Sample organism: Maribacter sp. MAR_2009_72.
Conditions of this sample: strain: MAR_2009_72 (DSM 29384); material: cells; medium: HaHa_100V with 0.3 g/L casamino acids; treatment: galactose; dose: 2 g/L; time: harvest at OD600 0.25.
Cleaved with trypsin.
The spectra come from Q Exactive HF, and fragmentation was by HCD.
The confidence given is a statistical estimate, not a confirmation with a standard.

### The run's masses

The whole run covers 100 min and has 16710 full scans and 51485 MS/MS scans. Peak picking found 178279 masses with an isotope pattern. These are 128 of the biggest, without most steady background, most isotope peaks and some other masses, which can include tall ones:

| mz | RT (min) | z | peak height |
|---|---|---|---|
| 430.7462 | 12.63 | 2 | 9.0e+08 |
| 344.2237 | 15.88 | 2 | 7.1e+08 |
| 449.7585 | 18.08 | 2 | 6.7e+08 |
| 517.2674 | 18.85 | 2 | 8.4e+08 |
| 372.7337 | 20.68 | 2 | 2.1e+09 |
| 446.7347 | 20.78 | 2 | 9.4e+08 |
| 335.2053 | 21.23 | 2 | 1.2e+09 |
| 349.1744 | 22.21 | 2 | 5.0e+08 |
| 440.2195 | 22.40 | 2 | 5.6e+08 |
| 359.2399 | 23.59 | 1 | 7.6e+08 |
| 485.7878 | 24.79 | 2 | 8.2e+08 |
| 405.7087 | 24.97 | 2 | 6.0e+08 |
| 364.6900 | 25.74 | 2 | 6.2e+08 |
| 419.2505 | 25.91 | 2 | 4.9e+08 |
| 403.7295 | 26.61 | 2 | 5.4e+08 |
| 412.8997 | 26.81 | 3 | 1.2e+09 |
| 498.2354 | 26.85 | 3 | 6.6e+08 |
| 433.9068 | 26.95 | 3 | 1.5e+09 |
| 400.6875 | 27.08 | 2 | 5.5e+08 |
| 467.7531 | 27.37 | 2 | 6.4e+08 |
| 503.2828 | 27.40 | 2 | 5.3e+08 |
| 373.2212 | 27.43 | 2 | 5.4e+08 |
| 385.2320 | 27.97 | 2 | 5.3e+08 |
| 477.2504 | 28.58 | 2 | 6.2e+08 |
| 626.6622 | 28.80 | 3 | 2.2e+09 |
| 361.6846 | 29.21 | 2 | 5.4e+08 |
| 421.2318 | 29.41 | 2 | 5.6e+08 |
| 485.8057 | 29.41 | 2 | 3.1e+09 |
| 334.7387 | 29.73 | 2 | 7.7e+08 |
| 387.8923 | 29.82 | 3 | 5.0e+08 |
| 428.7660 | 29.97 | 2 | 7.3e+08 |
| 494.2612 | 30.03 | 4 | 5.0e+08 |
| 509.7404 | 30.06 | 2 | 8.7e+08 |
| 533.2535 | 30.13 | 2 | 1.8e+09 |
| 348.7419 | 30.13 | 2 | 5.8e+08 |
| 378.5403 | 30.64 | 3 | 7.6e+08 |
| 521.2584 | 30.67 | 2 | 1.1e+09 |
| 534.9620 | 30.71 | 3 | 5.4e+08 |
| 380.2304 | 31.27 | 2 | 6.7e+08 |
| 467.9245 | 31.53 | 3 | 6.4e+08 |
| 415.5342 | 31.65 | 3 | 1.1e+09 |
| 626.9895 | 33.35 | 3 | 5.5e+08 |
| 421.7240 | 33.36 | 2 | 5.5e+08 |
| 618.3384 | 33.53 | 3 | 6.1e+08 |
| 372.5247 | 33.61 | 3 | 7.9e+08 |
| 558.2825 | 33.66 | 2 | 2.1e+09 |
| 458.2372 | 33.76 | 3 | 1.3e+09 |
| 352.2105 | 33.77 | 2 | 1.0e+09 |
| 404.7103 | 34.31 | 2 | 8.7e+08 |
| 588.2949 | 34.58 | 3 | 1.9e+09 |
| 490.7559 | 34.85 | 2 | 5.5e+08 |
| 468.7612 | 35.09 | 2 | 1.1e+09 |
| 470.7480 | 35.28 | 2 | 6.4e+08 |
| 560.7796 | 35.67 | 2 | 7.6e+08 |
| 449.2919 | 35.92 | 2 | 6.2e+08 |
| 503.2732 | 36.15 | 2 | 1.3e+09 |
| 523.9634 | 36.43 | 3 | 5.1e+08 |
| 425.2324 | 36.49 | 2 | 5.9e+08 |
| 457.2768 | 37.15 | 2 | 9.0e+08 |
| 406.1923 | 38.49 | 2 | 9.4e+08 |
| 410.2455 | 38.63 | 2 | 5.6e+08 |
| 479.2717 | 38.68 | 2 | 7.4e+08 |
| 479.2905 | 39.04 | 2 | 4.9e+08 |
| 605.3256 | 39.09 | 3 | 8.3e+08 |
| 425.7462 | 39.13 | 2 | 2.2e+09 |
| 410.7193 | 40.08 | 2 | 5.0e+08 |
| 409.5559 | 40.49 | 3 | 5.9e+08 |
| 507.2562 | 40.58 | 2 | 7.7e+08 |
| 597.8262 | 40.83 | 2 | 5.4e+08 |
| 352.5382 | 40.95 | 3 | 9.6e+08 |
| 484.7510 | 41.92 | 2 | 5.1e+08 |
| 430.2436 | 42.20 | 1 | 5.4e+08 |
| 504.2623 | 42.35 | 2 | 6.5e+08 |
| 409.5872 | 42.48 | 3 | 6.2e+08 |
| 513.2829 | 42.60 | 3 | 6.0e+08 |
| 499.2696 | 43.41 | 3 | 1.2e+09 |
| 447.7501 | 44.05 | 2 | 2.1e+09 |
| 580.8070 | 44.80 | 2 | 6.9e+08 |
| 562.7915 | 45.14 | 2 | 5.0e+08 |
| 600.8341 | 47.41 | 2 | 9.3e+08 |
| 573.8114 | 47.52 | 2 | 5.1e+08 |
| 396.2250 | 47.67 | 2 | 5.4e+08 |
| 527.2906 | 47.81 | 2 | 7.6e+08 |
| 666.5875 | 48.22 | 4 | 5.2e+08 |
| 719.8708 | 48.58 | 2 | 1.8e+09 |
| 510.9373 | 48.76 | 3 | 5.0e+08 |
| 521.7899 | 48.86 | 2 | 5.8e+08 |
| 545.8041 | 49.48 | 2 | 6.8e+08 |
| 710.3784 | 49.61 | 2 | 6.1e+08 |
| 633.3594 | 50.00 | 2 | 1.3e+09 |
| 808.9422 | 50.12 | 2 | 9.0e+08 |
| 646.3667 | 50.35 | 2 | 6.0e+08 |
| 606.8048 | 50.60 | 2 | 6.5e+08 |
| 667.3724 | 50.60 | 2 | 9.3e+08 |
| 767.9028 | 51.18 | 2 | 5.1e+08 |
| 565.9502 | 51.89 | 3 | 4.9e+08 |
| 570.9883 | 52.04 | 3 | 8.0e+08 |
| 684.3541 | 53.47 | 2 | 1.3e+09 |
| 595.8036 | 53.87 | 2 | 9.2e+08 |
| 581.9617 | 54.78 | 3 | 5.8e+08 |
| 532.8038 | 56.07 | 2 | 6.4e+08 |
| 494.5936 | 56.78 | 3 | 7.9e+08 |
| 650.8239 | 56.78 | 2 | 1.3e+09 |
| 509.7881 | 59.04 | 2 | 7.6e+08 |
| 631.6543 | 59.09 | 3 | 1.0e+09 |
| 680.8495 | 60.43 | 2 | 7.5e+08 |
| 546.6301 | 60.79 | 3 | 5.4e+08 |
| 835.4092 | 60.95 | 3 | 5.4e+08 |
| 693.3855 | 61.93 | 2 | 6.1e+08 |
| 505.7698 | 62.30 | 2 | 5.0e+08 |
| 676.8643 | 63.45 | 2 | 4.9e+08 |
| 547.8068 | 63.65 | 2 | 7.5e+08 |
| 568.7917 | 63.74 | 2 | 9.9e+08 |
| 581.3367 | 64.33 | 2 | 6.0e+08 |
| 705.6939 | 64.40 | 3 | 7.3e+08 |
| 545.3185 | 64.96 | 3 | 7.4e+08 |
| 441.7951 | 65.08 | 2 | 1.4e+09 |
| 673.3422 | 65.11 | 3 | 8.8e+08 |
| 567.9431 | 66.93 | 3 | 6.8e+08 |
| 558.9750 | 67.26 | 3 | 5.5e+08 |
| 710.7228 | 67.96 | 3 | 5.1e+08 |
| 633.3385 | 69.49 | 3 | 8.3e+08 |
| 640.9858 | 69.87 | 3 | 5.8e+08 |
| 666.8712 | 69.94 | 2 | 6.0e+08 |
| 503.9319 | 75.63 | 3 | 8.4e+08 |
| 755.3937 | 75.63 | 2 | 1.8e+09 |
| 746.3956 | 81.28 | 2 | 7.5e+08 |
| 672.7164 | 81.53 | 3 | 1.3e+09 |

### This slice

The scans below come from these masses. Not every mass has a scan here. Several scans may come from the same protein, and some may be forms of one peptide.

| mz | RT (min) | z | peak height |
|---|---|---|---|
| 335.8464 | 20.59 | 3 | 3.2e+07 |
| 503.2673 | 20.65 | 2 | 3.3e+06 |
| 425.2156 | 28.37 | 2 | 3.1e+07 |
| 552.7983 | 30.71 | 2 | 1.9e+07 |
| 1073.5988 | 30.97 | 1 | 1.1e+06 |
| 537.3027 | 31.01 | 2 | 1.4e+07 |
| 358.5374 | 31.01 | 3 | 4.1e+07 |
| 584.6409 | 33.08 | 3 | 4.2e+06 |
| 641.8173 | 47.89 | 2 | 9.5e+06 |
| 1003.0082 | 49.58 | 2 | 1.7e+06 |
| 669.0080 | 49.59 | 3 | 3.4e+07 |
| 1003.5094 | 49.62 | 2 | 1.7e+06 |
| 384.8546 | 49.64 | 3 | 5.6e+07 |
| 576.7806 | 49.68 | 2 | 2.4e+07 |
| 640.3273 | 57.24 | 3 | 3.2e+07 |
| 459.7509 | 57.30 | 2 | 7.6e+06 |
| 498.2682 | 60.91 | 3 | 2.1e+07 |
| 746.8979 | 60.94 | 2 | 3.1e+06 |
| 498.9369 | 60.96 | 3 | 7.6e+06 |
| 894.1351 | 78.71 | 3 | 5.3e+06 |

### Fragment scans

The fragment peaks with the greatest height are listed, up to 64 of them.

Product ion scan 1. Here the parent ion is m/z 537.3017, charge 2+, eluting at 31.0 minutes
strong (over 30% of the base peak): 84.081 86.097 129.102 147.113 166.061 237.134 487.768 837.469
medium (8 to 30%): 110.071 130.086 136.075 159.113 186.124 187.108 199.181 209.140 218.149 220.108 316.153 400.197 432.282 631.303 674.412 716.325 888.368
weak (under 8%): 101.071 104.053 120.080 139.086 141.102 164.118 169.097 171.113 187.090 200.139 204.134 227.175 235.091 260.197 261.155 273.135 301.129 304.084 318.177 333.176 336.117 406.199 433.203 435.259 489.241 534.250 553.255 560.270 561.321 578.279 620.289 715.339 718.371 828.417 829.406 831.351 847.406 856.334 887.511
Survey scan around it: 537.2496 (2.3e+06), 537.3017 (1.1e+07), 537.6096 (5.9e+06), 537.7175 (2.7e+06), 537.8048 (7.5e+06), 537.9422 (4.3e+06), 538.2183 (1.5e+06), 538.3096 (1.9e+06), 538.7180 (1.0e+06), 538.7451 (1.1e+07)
Proposed peptide: VHYLETALK
Conf.: near certain
Labelled peaks: K-NH3 immonium (84.081) | L/I immonium (86.097) | H immonium (110.071) | y_1-H2O+ (129.102) | y_1-NH3+ (130.086) | Y immonium (136.075) | y_1+ (147.113) | a_2+ (209.140) | b_2+ (237.134) | y_2+ (260.197) | int. HY-CO (273.135) | int. HY (301.129) | b_3+ (400.197) | int. YLE (406.199) | y_4+ (432.282) | y_8++ (487.768) | y_5+ (561.321) | y_6+ (674.412) | y_7+ (837.469)

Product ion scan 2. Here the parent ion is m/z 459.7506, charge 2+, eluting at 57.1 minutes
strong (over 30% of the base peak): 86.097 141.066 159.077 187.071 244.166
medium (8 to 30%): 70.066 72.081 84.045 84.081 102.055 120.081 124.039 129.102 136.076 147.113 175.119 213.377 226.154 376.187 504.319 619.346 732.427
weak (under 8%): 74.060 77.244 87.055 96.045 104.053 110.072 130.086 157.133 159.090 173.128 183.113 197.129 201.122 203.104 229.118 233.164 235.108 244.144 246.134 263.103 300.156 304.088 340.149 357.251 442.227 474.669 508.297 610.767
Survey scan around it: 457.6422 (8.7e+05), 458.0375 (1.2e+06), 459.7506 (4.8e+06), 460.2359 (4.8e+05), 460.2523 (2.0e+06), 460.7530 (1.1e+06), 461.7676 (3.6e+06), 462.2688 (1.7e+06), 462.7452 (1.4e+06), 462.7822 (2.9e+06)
Proposed peptide: GELDFLPK
Conf.: likely
Runners-up: GEIDFLPK - long shot
Mass alone cannot separate the I and L versions.
Labelled peaks under the best match: P immonium (70.066) | E-H2O immonium (84.045) | K-NH3 immonium (84.081) | L/I immonium (86.097) | E immonium (102.055) | F immonium (120.081) | y_1-H2O+ (129.102) | y_1-NH3+ (130.086) | y_1+ (147.113) | a_2+ (159.077) | b_2+ (187.071) | int. LD-CO (201.122) | y_2-H2O+ (226.154) | int. LD (229.118) | int. DF-CO (235.108) | y_2+ (244.166) | int. DF (263.103) | b_3+ (300.156) | y_3+ (357.251) | int. LDF (376.187) | y_4+ (504.319) | y_5+ (619.346) | y_6+ (732.427)

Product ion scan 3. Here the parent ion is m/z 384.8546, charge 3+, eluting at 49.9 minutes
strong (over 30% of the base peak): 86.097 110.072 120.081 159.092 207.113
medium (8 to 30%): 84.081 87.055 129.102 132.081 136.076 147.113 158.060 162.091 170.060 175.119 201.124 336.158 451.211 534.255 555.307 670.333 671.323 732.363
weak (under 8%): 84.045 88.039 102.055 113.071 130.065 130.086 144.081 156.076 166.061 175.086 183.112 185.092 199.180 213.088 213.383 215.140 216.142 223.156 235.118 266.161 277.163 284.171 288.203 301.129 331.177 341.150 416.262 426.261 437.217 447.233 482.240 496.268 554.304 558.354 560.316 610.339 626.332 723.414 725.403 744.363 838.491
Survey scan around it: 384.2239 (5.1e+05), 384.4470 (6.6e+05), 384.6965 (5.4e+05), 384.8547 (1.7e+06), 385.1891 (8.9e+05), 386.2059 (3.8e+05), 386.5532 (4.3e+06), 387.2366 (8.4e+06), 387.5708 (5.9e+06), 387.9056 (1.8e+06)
Proposed peptide: SFWGDIYHK
Conf.: near certain
Labelled peaks: K-NH3 immonium (84.081) | L/I immonium (86.097) | D immonium (88.039) | H immonium (110.072) | F immonium (120.081) | y_1-H2O+ (129.102) | y_1-NH3+ (130.086) | Y immonium (136.076) | y_1+ (147.113) | W immonium (159.092) | a_2+ (207.113) | y_2-H2O+ (266.161) | y_2+ (284.171) | int. YH (301.129) | y_3+ (447.233) | y_7-NH3++ (451.211) | y_4+ (560.316) | y_6+ (732.363)

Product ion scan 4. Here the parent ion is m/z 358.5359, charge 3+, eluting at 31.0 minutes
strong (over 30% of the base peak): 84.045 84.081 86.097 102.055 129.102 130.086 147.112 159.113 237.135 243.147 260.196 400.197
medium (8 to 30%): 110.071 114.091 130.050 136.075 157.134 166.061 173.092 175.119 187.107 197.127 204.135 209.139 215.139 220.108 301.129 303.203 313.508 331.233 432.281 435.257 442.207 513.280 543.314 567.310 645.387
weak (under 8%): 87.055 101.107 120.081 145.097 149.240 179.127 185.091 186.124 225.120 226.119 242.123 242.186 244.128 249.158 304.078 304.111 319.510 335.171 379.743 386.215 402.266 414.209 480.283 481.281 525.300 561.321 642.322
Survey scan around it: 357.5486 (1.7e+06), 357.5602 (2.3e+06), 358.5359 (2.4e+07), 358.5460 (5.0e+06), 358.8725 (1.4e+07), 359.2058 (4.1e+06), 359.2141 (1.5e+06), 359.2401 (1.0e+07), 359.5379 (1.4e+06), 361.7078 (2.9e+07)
Same neutral mass as scan 1, in a different charge state and at about the same time. The peaks in common include that scan's b_2+, b_3+, y_1+, y_2+, y_4+ and y_5+.
Proposed peptide: VHYLETALK
Conf.: very likely
Labelled peaks: E-H2O immonium (84.045) | K-NH3 immonium (84.081) | L/I immonium (86.097) | K immonium (101.107) | E immonium (102.055) | H immonium (110.071) | y_1-H2O+ (129.102) | y_1-NH3+ (130.086) | Y immonium (136.075) | int. TA-CO (145.097) | y_1+ (147.112) | int. TA (173.092) | a_2+ (209.139) | b_2+ (237.135) | y_2-H2O+ (242.186) | y_2+ (260.196) | int. HY (301.129) | y_3+ (331.233) | b_3+ (400.197) | int. HYL (414.209) | y_4+ (432.281) | b_4+ (513.280) | y_5-H2O+ (543.314) | y_5+ (561.321) | b_5+ (642.322)

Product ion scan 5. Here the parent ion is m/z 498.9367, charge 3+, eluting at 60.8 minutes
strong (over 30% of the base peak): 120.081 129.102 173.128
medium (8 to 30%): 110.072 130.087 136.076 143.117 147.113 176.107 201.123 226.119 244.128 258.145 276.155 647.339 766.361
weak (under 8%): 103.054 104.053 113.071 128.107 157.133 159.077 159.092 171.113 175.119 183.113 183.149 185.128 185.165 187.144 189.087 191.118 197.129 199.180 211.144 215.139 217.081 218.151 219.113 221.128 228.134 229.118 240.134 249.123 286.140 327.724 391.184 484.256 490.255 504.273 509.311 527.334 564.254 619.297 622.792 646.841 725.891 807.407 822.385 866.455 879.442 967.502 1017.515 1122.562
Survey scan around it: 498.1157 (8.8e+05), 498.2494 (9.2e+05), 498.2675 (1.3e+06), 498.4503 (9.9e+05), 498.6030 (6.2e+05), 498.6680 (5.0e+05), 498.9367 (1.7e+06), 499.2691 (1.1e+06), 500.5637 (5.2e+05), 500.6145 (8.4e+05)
Proposed peptide: SIGIDKIFEVDEK picked at isotope +2
Conf.: near certain
Labelled peaks: F immonium (120.081) | y_1-H2O+ (129.102) | y_1-NH3+ (130.087) | int. IG-CO (143.117) | y_1+ (147.113) | int. IG (171.113) | a_2+ (173.128) | b_2-H2O+ (183.113) | b_2+ (201.123) | int. ID (229.118) | b_3-H2O+ (240.134) | int. DK (244.128) | b_3+ (258.145) | y_2+ (276.155) | int. GID (286.140) | y_3+ (391.184) | y_4+ (490.255) | y_8++ (504.273) | y_5+ (619.297) | y_11++ (646.841) | y_11++ isotope (647.339) | y_6+ (766.361) | y_7+ (879.442) | y_9+ (1122.562)

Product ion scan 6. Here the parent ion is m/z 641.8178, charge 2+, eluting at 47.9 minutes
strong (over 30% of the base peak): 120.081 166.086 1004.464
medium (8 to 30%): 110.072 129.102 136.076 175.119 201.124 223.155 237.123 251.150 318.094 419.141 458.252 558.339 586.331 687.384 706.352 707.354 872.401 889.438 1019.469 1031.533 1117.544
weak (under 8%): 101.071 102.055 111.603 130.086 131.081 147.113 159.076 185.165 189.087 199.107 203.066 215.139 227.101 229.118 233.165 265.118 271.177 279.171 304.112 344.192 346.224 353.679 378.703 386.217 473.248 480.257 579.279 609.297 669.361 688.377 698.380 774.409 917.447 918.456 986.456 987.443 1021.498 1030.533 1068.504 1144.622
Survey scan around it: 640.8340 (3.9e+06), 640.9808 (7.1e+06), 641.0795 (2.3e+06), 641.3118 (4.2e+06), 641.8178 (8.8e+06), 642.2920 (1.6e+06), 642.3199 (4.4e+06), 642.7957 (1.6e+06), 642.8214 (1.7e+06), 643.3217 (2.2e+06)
Proposed peptide: RTQSITSDDLF
Conf.: near certain
Labelled peaks: Q immonium (101.071) | F immonium (120.081) | y_1+ (166.086) | int. TS (189.087) | int. SI (201.124) | int. SD (203.066) | int. IT (215.139) | int. DL (229.118) | y_2+ (279.171) | int. TSD (304.112) | int. SDD (318.094) | b_6++ (344.192) | b_7-H2O++ (378.703) | b_3+ (386.217) | int. TSDD (419.141) | b_4+ (473.248) | a_5+ (558.339) | b_5+ (586.331) | b_6-H2O+ (669.361) | b_6+ (687.384) | b_7+ (774.409) | b_8-NH3+ (872.401) | b_8+ (889.438) | b_9-H2O+ (986.456) | b_9-NH3+ (987.443) | b_9+ (1004.464) | b_10+ (1117.544)

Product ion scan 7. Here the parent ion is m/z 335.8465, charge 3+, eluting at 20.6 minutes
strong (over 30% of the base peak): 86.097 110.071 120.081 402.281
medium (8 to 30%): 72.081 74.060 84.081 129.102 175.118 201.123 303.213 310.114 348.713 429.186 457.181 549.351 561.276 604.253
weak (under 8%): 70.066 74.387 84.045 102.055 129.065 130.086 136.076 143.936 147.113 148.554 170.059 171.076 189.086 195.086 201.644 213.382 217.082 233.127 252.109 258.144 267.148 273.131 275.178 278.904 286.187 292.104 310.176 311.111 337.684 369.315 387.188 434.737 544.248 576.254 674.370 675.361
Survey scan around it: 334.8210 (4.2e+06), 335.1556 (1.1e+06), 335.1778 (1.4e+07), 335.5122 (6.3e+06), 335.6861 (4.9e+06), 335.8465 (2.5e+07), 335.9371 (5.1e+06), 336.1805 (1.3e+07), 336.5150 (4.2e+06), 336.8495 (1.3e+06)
Proposed peptide: HGDFFVKR
Conf.: near certain
Labelled peaks: V immonium (72.081) | K-NH3 immonium (84.081) | H immonium (110.071) | F immonium (120.081) | y_1+ (175.118) | b_2+ (195.086) | y_3++ (201.644) | y_4++ (275.178) | y_2-NH3+ (286.187) | b_3-H2O+ (292.104) | y_2+ (303.213) | b_3+ (310.114) | y_5++ (348.713) | y_3+ (402.281) | a_4+ (429.186) | y_7++ (434.737) | b_4+ (457.181) | y_4+ (549.351) | a_5+ (576.254) | b_5+ (604.253)

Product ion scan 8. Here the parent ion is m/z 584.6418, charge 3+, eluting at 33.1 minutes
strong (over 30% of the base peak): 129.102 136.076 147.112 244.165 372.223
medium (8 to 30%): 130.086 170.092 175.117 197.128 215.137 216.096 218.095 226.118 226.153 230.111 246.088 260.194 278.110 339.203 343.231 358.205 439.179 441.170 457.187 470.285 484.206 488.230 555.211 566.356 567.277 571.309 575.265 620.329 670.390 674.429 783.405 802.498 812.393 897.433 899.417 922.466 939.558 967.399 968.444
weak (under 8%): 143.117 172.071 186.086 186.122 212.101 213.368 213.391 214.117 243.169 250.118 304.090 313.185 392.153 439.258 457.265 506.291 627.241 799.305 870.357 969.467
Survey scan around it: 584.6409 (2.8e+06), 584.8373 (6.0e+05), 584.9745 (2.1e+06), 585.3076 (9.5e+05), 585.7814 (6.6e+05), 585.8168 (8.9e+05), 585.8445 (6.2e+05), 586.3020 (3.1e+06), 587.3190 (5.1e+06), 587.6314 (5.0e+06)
Proposed peptide: TNKLNVNANYNYVPK
Conf.: near certain
Labelled peaks: y_1-H2O+ (129.102) | y_1-NH3+ (130.086) | Y immonium (136.076) | y_1+ (147.112) | b_2+ (216.096) | y_2-H2O+ (226.153) | y_2+ (244.165) | y_3+ (343.231) | int. NYN (392.153) | b_4-H2O+ (439.258) | int. YNY (441.170) | b_4+ (457.265) | y_4+ (506.291) | int. NYNY (555.211) | b_5+ (571.309) | y_5+ (620.329) | b_6+ (670.390) | y_6+ (783.405) | y_7+ (897.433)

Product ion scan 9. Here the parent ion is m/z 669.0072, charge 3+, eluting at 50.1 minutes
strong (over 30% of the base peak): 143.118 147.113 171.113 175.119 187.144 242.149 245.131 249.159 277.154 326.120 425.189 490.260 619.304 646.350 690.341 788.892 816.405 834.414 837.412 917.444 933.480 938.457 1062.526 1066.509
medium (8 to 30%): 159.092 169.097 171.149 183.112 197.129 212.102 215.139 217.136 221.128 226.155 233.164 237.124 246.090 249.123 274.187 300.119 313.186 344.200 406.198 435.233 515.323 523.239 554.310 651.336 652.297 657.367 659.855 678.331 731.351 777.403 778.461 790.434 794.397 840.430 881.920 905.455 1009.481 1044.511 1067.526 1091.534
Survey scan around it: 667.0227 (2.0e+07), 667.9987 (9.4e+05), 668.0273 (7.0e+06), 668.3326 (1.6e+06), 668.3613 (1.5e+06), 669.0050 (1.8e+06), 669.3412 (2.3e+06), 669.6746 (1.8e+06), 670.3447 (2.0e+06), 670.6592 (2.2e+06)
Proposed peptide: MPKPEIGSVGATFAESEVR
Conf.: near certain
Labelled peaks: y_1+ (175.119) | y_4-NH3++ (237.124) | y_2+ (274.187) | y_4+ (490.260) | y_5+ (619.304) | y_6+ (690.341) | y_16-NH3++ (816.405) | y_7+ (837.412) | b_8+ (840.430) | y_8+ (938.457) | y_9+ (1009.481) | y_10+ (1066.509)

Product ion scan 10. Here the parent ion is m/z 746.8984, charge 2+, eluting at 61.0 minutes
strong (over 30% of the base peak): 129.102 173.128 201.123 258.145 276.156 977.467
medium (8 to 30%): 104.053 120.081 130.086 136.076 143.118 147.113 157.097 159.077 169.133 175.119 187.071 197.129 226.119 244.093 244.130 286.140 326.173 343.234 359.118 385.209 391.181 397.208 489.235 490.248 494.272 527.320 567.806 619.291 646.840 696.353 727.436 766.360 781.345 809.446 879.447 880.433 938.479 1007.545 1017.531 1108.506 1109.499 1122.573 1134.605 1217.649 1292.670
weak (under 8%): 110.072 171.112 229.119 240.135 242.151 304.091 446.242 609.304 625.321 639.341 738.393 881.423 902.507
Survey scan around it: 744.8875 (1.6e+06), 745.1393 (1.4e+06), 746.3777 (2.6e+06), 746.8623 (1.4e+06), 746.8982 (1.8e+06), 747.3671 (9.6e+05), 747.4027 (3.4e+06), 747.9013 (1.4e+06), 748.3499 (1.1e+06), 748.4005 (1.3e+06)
Proposed peptide: SIGIDKIFEVDEK
Conf.: near certain
Labelled peaks: F immonium (120.081) | y_1-H2O+ (129.102) | y_1-NH3+ (130.086) | int. IG-CO (143.118) | y_1+ (147.113) | int. IG (171.112) | a_2+ (173.128) | b_2+ (201.123) | int. ID (229.119) | b_3-H2O+ (240.135) | int. DK (244.130) | b_3+ (258.145) | y_2+ (276.156) | int. GID (286.140) | y_3+ (391.181) | y_4+ (490.248) | y_5+ (619.291) | y_11++ (646.840) | b_7+ (727.436) | precursor-NH3++ (738.393) | y_6+ (766.360) | y_7+ (879.447) | y_8+ (1007.545) | y_9+ (1122.573) | b_11+ (1217.649) | y_11+ (1292.670)

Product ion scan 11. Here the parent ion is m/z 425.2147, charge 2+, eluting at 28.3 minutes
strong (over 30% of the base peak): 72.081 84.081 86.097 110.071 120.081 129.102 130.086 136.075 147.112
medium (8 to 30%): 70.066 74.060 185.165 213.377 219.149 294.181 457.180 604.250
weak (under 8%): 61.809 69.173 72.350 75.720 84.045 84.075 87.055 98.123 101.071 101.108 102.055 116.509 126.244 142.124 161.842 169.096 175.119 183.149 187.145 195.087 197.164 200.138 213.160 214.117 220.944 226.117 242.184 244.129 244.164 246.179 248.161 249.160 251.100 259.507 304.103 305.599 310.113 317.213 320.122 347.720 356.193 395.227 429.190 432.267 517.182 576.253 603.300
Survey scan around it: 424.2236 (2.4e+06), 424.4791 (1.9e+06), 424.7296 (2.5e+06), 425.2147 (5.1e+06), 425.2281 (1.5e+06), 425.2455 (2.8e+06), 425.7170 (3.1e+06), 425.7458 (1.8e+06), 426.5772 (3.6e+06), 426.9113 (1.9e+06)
Compared with scan 7, this peptide measures about 156.10 Da lighter. Shared peaks include scan 7's b_2+, b_3+, b_4+ and b_5+. Moved by the same mass: scan 7's y_2+ to 147.112 (y_1+ here), y_3+ to 246.179 (y_2+ here).
Proposed peptide: HGDFFVK
Conf.: likely
Labelled peaks: V immonium (72.081) | K-NH3 immonium (84.081) | K immonium (101.108) | H immonium (110.071) | F immonium (120.081) | y_1-H2O+ (129.102) | y_1-NH3+ (130.086) | y_1+ (147.112) | b_2+ (195.087) | y_2+ (246.179) | b_3+ (310.113) | int. GDF (320.122) | a_4+ (429.190) | b_4+ (457.180) | a_5+ (576.253) | b_5+ (604.250)

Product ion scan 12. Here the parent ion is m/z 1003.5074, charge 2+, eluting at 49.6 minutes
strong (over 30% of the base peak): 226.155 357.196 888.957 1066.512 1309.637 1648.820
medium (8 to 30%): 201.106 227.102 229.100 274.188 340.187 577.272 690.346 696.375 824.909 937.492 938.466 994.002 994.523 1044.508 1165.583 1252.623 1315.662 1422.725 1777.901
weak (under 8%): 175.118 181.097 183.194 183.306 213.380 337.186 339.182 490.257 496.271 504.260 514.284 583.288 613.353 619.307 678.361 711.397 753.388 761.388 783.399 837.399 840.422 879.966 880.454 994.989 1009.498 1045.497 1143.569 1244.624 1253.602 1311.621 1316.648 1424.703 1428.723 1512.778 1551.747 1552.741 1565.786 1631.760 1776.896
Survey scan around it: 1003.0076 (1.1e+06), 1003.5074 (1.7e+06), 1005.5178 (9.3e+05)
Proposed peptide: MPKPEIGSVGATFAESEVR picked at isotope +1
Conf.: near certain
Labelled peaks: y_1+ (175.118) | a_2+ (201.106) | int. PK (226.155) | int. PE (227.102) | b_2+ (229.100) | y_2+ (274.188) | b_3-H2O+ (339.182) | int. PEI (340.187) | b_3+ (357.196) | y_4+ (490.257) | b_5+ (583.288) | y_5+ (619.307) | b_6-H2O+ (678.361) | y_6+ (690.346) | b_6+ (696.375) | b_7+ (753.388) | y_16++ (824.909) | y_7+ (837.399) | b_8+ (840.422) | y_17-H2O++ (879.966) | y_17-NH3++ (880.454) | y_17++ (888.957) | y_18++ (937.492) | y_8+ (938.466) | precursor-H2O++ (994.002) | y_9+ (1009.498) | y_10+ (1066.512) | y_11+ (1165.583) | y_12+ (1252.623) | y_13+ (1309.637) | b_13+ (1315.662) | y_14+ (1422.725) | y_15+ (1551.747) | y_15+ isotope (1552.741) | y_16-NH3+ (1631.760) | y_16+ (1648.820) | y_17+ (1776.896) | y_17+ isotope (1777.901)

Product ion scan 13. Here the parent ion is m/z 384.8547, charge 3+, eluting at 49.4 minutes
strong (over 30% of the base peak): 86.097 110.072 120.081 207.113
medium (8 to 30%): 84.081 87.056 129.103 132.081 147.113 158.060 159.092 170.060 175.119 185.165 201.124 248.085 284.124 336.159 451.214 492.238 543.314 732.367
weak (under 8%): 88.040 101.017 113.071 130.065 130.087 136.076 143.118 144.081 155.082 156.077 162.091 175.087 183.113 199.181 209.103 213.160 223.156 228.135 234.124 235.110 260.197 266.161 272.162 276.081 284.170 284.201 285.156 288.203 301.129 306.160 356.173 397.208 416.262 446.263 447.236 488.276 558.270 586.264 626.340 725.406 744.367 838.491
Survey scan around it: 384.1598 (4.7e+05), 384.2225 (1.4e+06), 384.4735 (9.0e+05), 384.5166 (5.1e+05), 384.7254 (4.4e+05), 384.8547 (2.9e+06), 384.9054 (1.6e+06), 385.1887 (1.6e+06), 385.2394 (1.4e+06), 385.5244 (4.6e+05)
The same precursor as scan 3. The peaks in common include that scan's y_1+, y_2+, y_3+ and y_6+.
Proposed peptide: SFWGDIYHK
Conf.: near certain
Labelled peaks: K-NH3 immonium (84.081) | L/I immonium (86.097) | D immonium (88.040) | H immonium (110.072) | F immonium (120.081) | y_1-H2O+ (129.103) | y_1-NH3+ (130.087) | Y immonium (136.076) | y_1+ (147.113) | W immonium (159.092) | a_2+ (207.113) | b_2+ (235.110) | y_2-H2O+ (266.161) | y_2+ (284.170) | int. YH (301.129) | y_3+ (447.236) | y_7-NH3++ (451.214) | y_6+ (732.367)

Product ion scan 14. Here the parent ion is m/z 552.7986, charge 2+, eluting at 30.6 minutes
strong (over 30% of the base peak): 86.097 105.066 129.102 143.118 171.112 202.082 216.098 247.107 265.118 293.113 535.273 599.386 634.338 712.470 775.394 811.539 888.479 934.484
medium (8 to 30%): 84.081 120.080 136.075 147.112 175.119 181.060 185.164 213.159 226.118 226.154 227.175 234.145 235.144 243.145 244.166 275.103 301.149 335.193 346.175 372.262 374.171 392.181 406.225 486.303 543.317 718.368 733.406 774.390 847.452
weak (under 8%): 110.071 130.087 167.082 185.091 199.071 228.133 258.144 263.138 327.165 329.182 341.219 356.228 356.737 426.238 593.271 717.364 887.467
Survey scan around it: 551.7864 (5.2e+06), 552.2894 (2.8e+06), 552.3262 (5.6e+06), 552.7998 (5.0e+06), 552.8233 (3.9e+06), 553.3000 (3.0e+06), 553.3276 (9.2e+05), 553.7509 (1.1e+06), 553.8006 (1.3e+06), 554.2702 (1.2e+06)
Proposed peptide: GISNVVEATSK
Conf.: near certain
Labelled peaks: K-NH3 immonium (84.081) | L/I immonium (86.097) | y_1-H2O+ (129.102) | y_1-NH3+ (130.087) | a_2+ (143.118) | y_1+ (147.112) | b_2+ (171.112) | y_2+ (234.145) | b_3+ (258.144) | int. SNV (301.149) | y_3+ (335.193) | y_4+ (406.225) | y_5+ (535.273) | y_6+ (634.338) | y_7+ (733.406) | y_8+ (847.452) | y_9+ (934.484)
Likely also present: EYVLLNKPK, charge 2, m/z 552.33; its peaks: y_2+ (244.166) | b_2+ (293.113) | y_3+ (372.262) | b_3+ (392.181) | y_4+ (486.303) | y_5+ (599.386) | y_6+ (712.470) | y_7+ (811.539)

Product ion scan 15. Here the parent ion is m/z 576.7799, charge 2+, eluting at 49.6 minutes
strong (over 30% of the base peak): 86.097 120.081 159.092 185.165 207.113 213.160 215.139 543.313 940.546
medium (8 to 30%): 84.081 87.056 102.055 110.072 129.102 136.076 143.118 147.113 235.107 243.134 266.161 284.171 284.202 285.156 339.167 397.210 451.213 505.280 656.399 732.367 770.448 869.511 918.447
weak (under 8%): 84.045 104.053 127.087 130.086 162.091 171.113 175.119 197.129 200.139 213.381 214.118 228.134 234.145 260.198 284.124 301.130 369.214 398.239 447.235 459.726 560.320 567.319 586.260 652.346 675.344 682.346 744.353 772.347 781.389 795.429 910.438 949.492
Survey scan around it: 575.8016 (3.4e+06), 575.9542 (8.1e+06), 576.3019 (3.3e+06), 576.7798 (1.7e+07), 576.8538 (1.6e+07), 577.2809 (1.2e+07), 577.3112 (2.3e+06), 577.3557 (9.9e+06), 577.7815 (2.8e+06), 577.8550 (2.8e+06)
Same neutral mass as scan 13, at another charge and at about the same time. Shared peaks include that scan's b_2+, y_1+, y_2+, y_3+ and y_6+.
Proposed peptide: SFWGDIYHK
Conf.: near certain
Labelled peaks: K-NH3 immonium (84.081) | L/I immonium (86.097) | H immonium (110.072) | F immonium (120.081) | y_1-H2O+ (129.102) | y_1-NH3+ (130.086) | Y immonium (136.076) | y_1+ (147.113) | W immonium (159.092) | a_2+ (207.113) | b_2+ (235.107) | y_2-H2O+ (266.161) | y_2+ (284.171) | int. YH (301.130) | y_3+ (447.235) | y_7-NH3++ (451.213) | y_7++ (459.726) | y_4+ (560.320) | y_5+ (675.344) | y_6+ (732.367) | y_7+ (918.447)
Likely also present: VIAVNLPGEIK, charge 2, m/z 576.85; its peaks: b_2+ (213.160) | y_2+ (260.198) | y_5+ (543.313) | y_6+ (656.399) | y_8+ (869.511) | y_9+ (940.546)

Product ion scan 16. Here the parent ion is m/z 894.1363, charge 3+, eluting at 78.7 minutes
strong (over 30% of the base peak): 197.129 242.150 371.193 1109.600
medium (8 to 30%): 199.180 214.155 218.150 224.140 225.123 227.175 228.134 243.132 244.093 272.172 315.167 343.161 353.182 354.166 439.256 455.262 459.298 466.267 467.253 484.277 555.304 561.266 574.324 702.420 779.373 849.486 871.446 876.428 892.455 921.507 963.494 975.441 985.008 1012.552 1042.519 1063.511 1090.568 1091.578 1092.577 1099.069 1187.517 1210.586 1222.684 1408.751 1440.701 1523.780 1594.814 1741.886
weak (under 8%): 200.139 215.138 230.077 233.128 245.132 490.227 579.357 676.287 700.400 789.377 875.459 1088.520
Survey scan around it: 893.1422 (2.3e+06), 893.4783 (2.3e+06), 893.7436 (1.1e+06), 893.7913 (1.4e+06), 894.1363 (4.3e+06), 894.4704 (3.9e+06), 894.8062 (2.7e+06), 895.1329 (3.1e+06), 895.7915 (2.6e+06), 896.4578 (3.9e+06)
Proposed peptide: QLEILN(deam)GGIFADGELPYFKDQIAK
Conf.: near certain
Labelled peaks: int. IL-CO (199.180) | y_2-H2O+ (200.139) | a_2+ (214.155) | y_2+ (218.150) | b_2-H2O+ (224.140) | b_2-NH3+ (225.123) | int. IL (227.175) | int. GGI (228.134) | int. N(deam)GG (230.077) | b_2+ (242.150) | int. DQ (244.093) | int. LN(deam)GG (343.161) | b_3-H2O+ (353.182) | b_3-NH3+ (354.166) | b_3+ (371.193) | y_4+ (459.298) | b_4-H2O+ (466.267) | b_4-NH3+ (467.253) | b_4+ (484.277) | y_9++ (555.304) | y_5+ (574.324) | b_5-H2O+ (579.357) | y_6+ (702.420) | int. PYFKDQ (779.373) | y_7+ (849.486) | y_15++ (871.446) | b_9-H2O+ (921.507) | y_18++ (985.008) | y_8+ (1012.552) | y_19++ (1042.519) | y_9-NH3+ (1092.577) | y_20++ (1099.069) | y_9+ (1109.600) | y_10+ (1222.684) | y_12+ (1408.751) | b_14-H2O+ (1440.701) | y_13+ (1523.780) | y_14+ (1594.814) | y_15+ (1741.886)

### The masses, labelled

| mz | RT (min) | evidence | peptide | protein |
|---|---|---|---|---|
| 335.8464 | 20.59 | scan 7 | HGDFFVKR | ribonucleoside-diphosphate reductase (A0A223VA00) |
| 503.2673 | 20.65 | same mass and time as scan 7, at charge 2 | HGDFFVKR | ribonucleoside-diphosphate reductase (A0A223VA00) |
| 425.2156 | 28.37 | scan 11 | HGDFFVK (uncertain) | ribonucleoside-diphosphate reductase (A0A223VA00), if the peptide is right |
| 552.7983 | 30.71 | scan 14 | GISNVVEATSK | ribonucleoside-diphosphate reductase (A0A223VA00) |
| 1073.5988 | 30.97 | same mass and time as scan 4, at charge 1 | VHYLETALK | ribonucleoside-diphosphate reductase (A0A223VA00) |
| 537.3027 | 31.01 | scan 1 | VHYLETALK | ribonucleoside-diphosphate reductase (A0A223VA00) |
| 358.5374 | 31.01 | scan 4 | VHYLETALK | ribonucleoside-diphosphate reductase (A0A223VA00) |
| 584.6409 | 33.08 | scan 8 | TNKLNVNANYNYVPK | - |
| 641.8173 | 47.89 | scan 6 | RTQSITSDDLF | ribonucleoside-diphosphate reductase (A0A223VA00) |
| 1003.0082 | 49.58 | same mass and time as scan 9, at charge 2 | MPKPEIGSVGATFAESEVR | ribonucleoside-diphosphate reductase (A0A223VA00) |
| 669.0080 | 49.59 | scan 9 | MPKPEIGSVGATFAESEVR | ribonucleoside-diphosphate reductase (A0A223VA00) |
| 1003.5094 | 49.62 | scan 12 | MPKPEIGSVGATFAESEVR picked at isotope +1 | ribonucleoside-diphosphate reductase (A0A223VA00) |
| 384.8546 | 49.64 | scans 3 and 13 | SFWGDIYHK | ribonucleoside-diphosphate reductase (A0A223VA00) |
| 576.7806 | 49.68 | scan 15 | SFWGDIYHK | ribonucleoside-diphosphate reductase (A0A223VA00) |
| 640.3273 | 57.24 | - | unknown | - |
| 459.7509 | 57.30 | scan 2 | GELDFLPK (I or L uncertain) | ribonucleoside-diphosphate reductase (A0A223VA00) |
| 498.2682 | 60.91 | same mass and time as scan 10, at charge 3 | SIGIDKIFEVDEK | ribonucleoside-diphosphate reductase (A0A223VA00) |
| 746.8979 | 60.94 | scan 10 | SIGIDKIFEVDEK | ribonucleoside-diphosphate reductase (A0A223VA00) |
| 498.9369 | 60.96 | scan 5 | SIGIDKIFEVDEK picked at isotope +2 | ribonucleoside-diphosphate reductase (A0A223VA00) |
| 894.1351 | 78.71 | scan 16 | QLEILN(deam)GGIFADGELPYFKDQIAK | - |

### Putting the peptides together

- Scans 1, 2, 3, 4, 5, 6, 7, 9, 10, 12, 13, 14 and 15: 8 peptides of ribonucleoside-diphosphate reductase (CJ263_16460, A0A223VA00, Maribacter cobaltidurans). These scans cover residues 172-199, 230-238, 283-293, 347-354, 371-383, 400-407 and 414-424 of its 424 residues. Scan 11 may belong here too.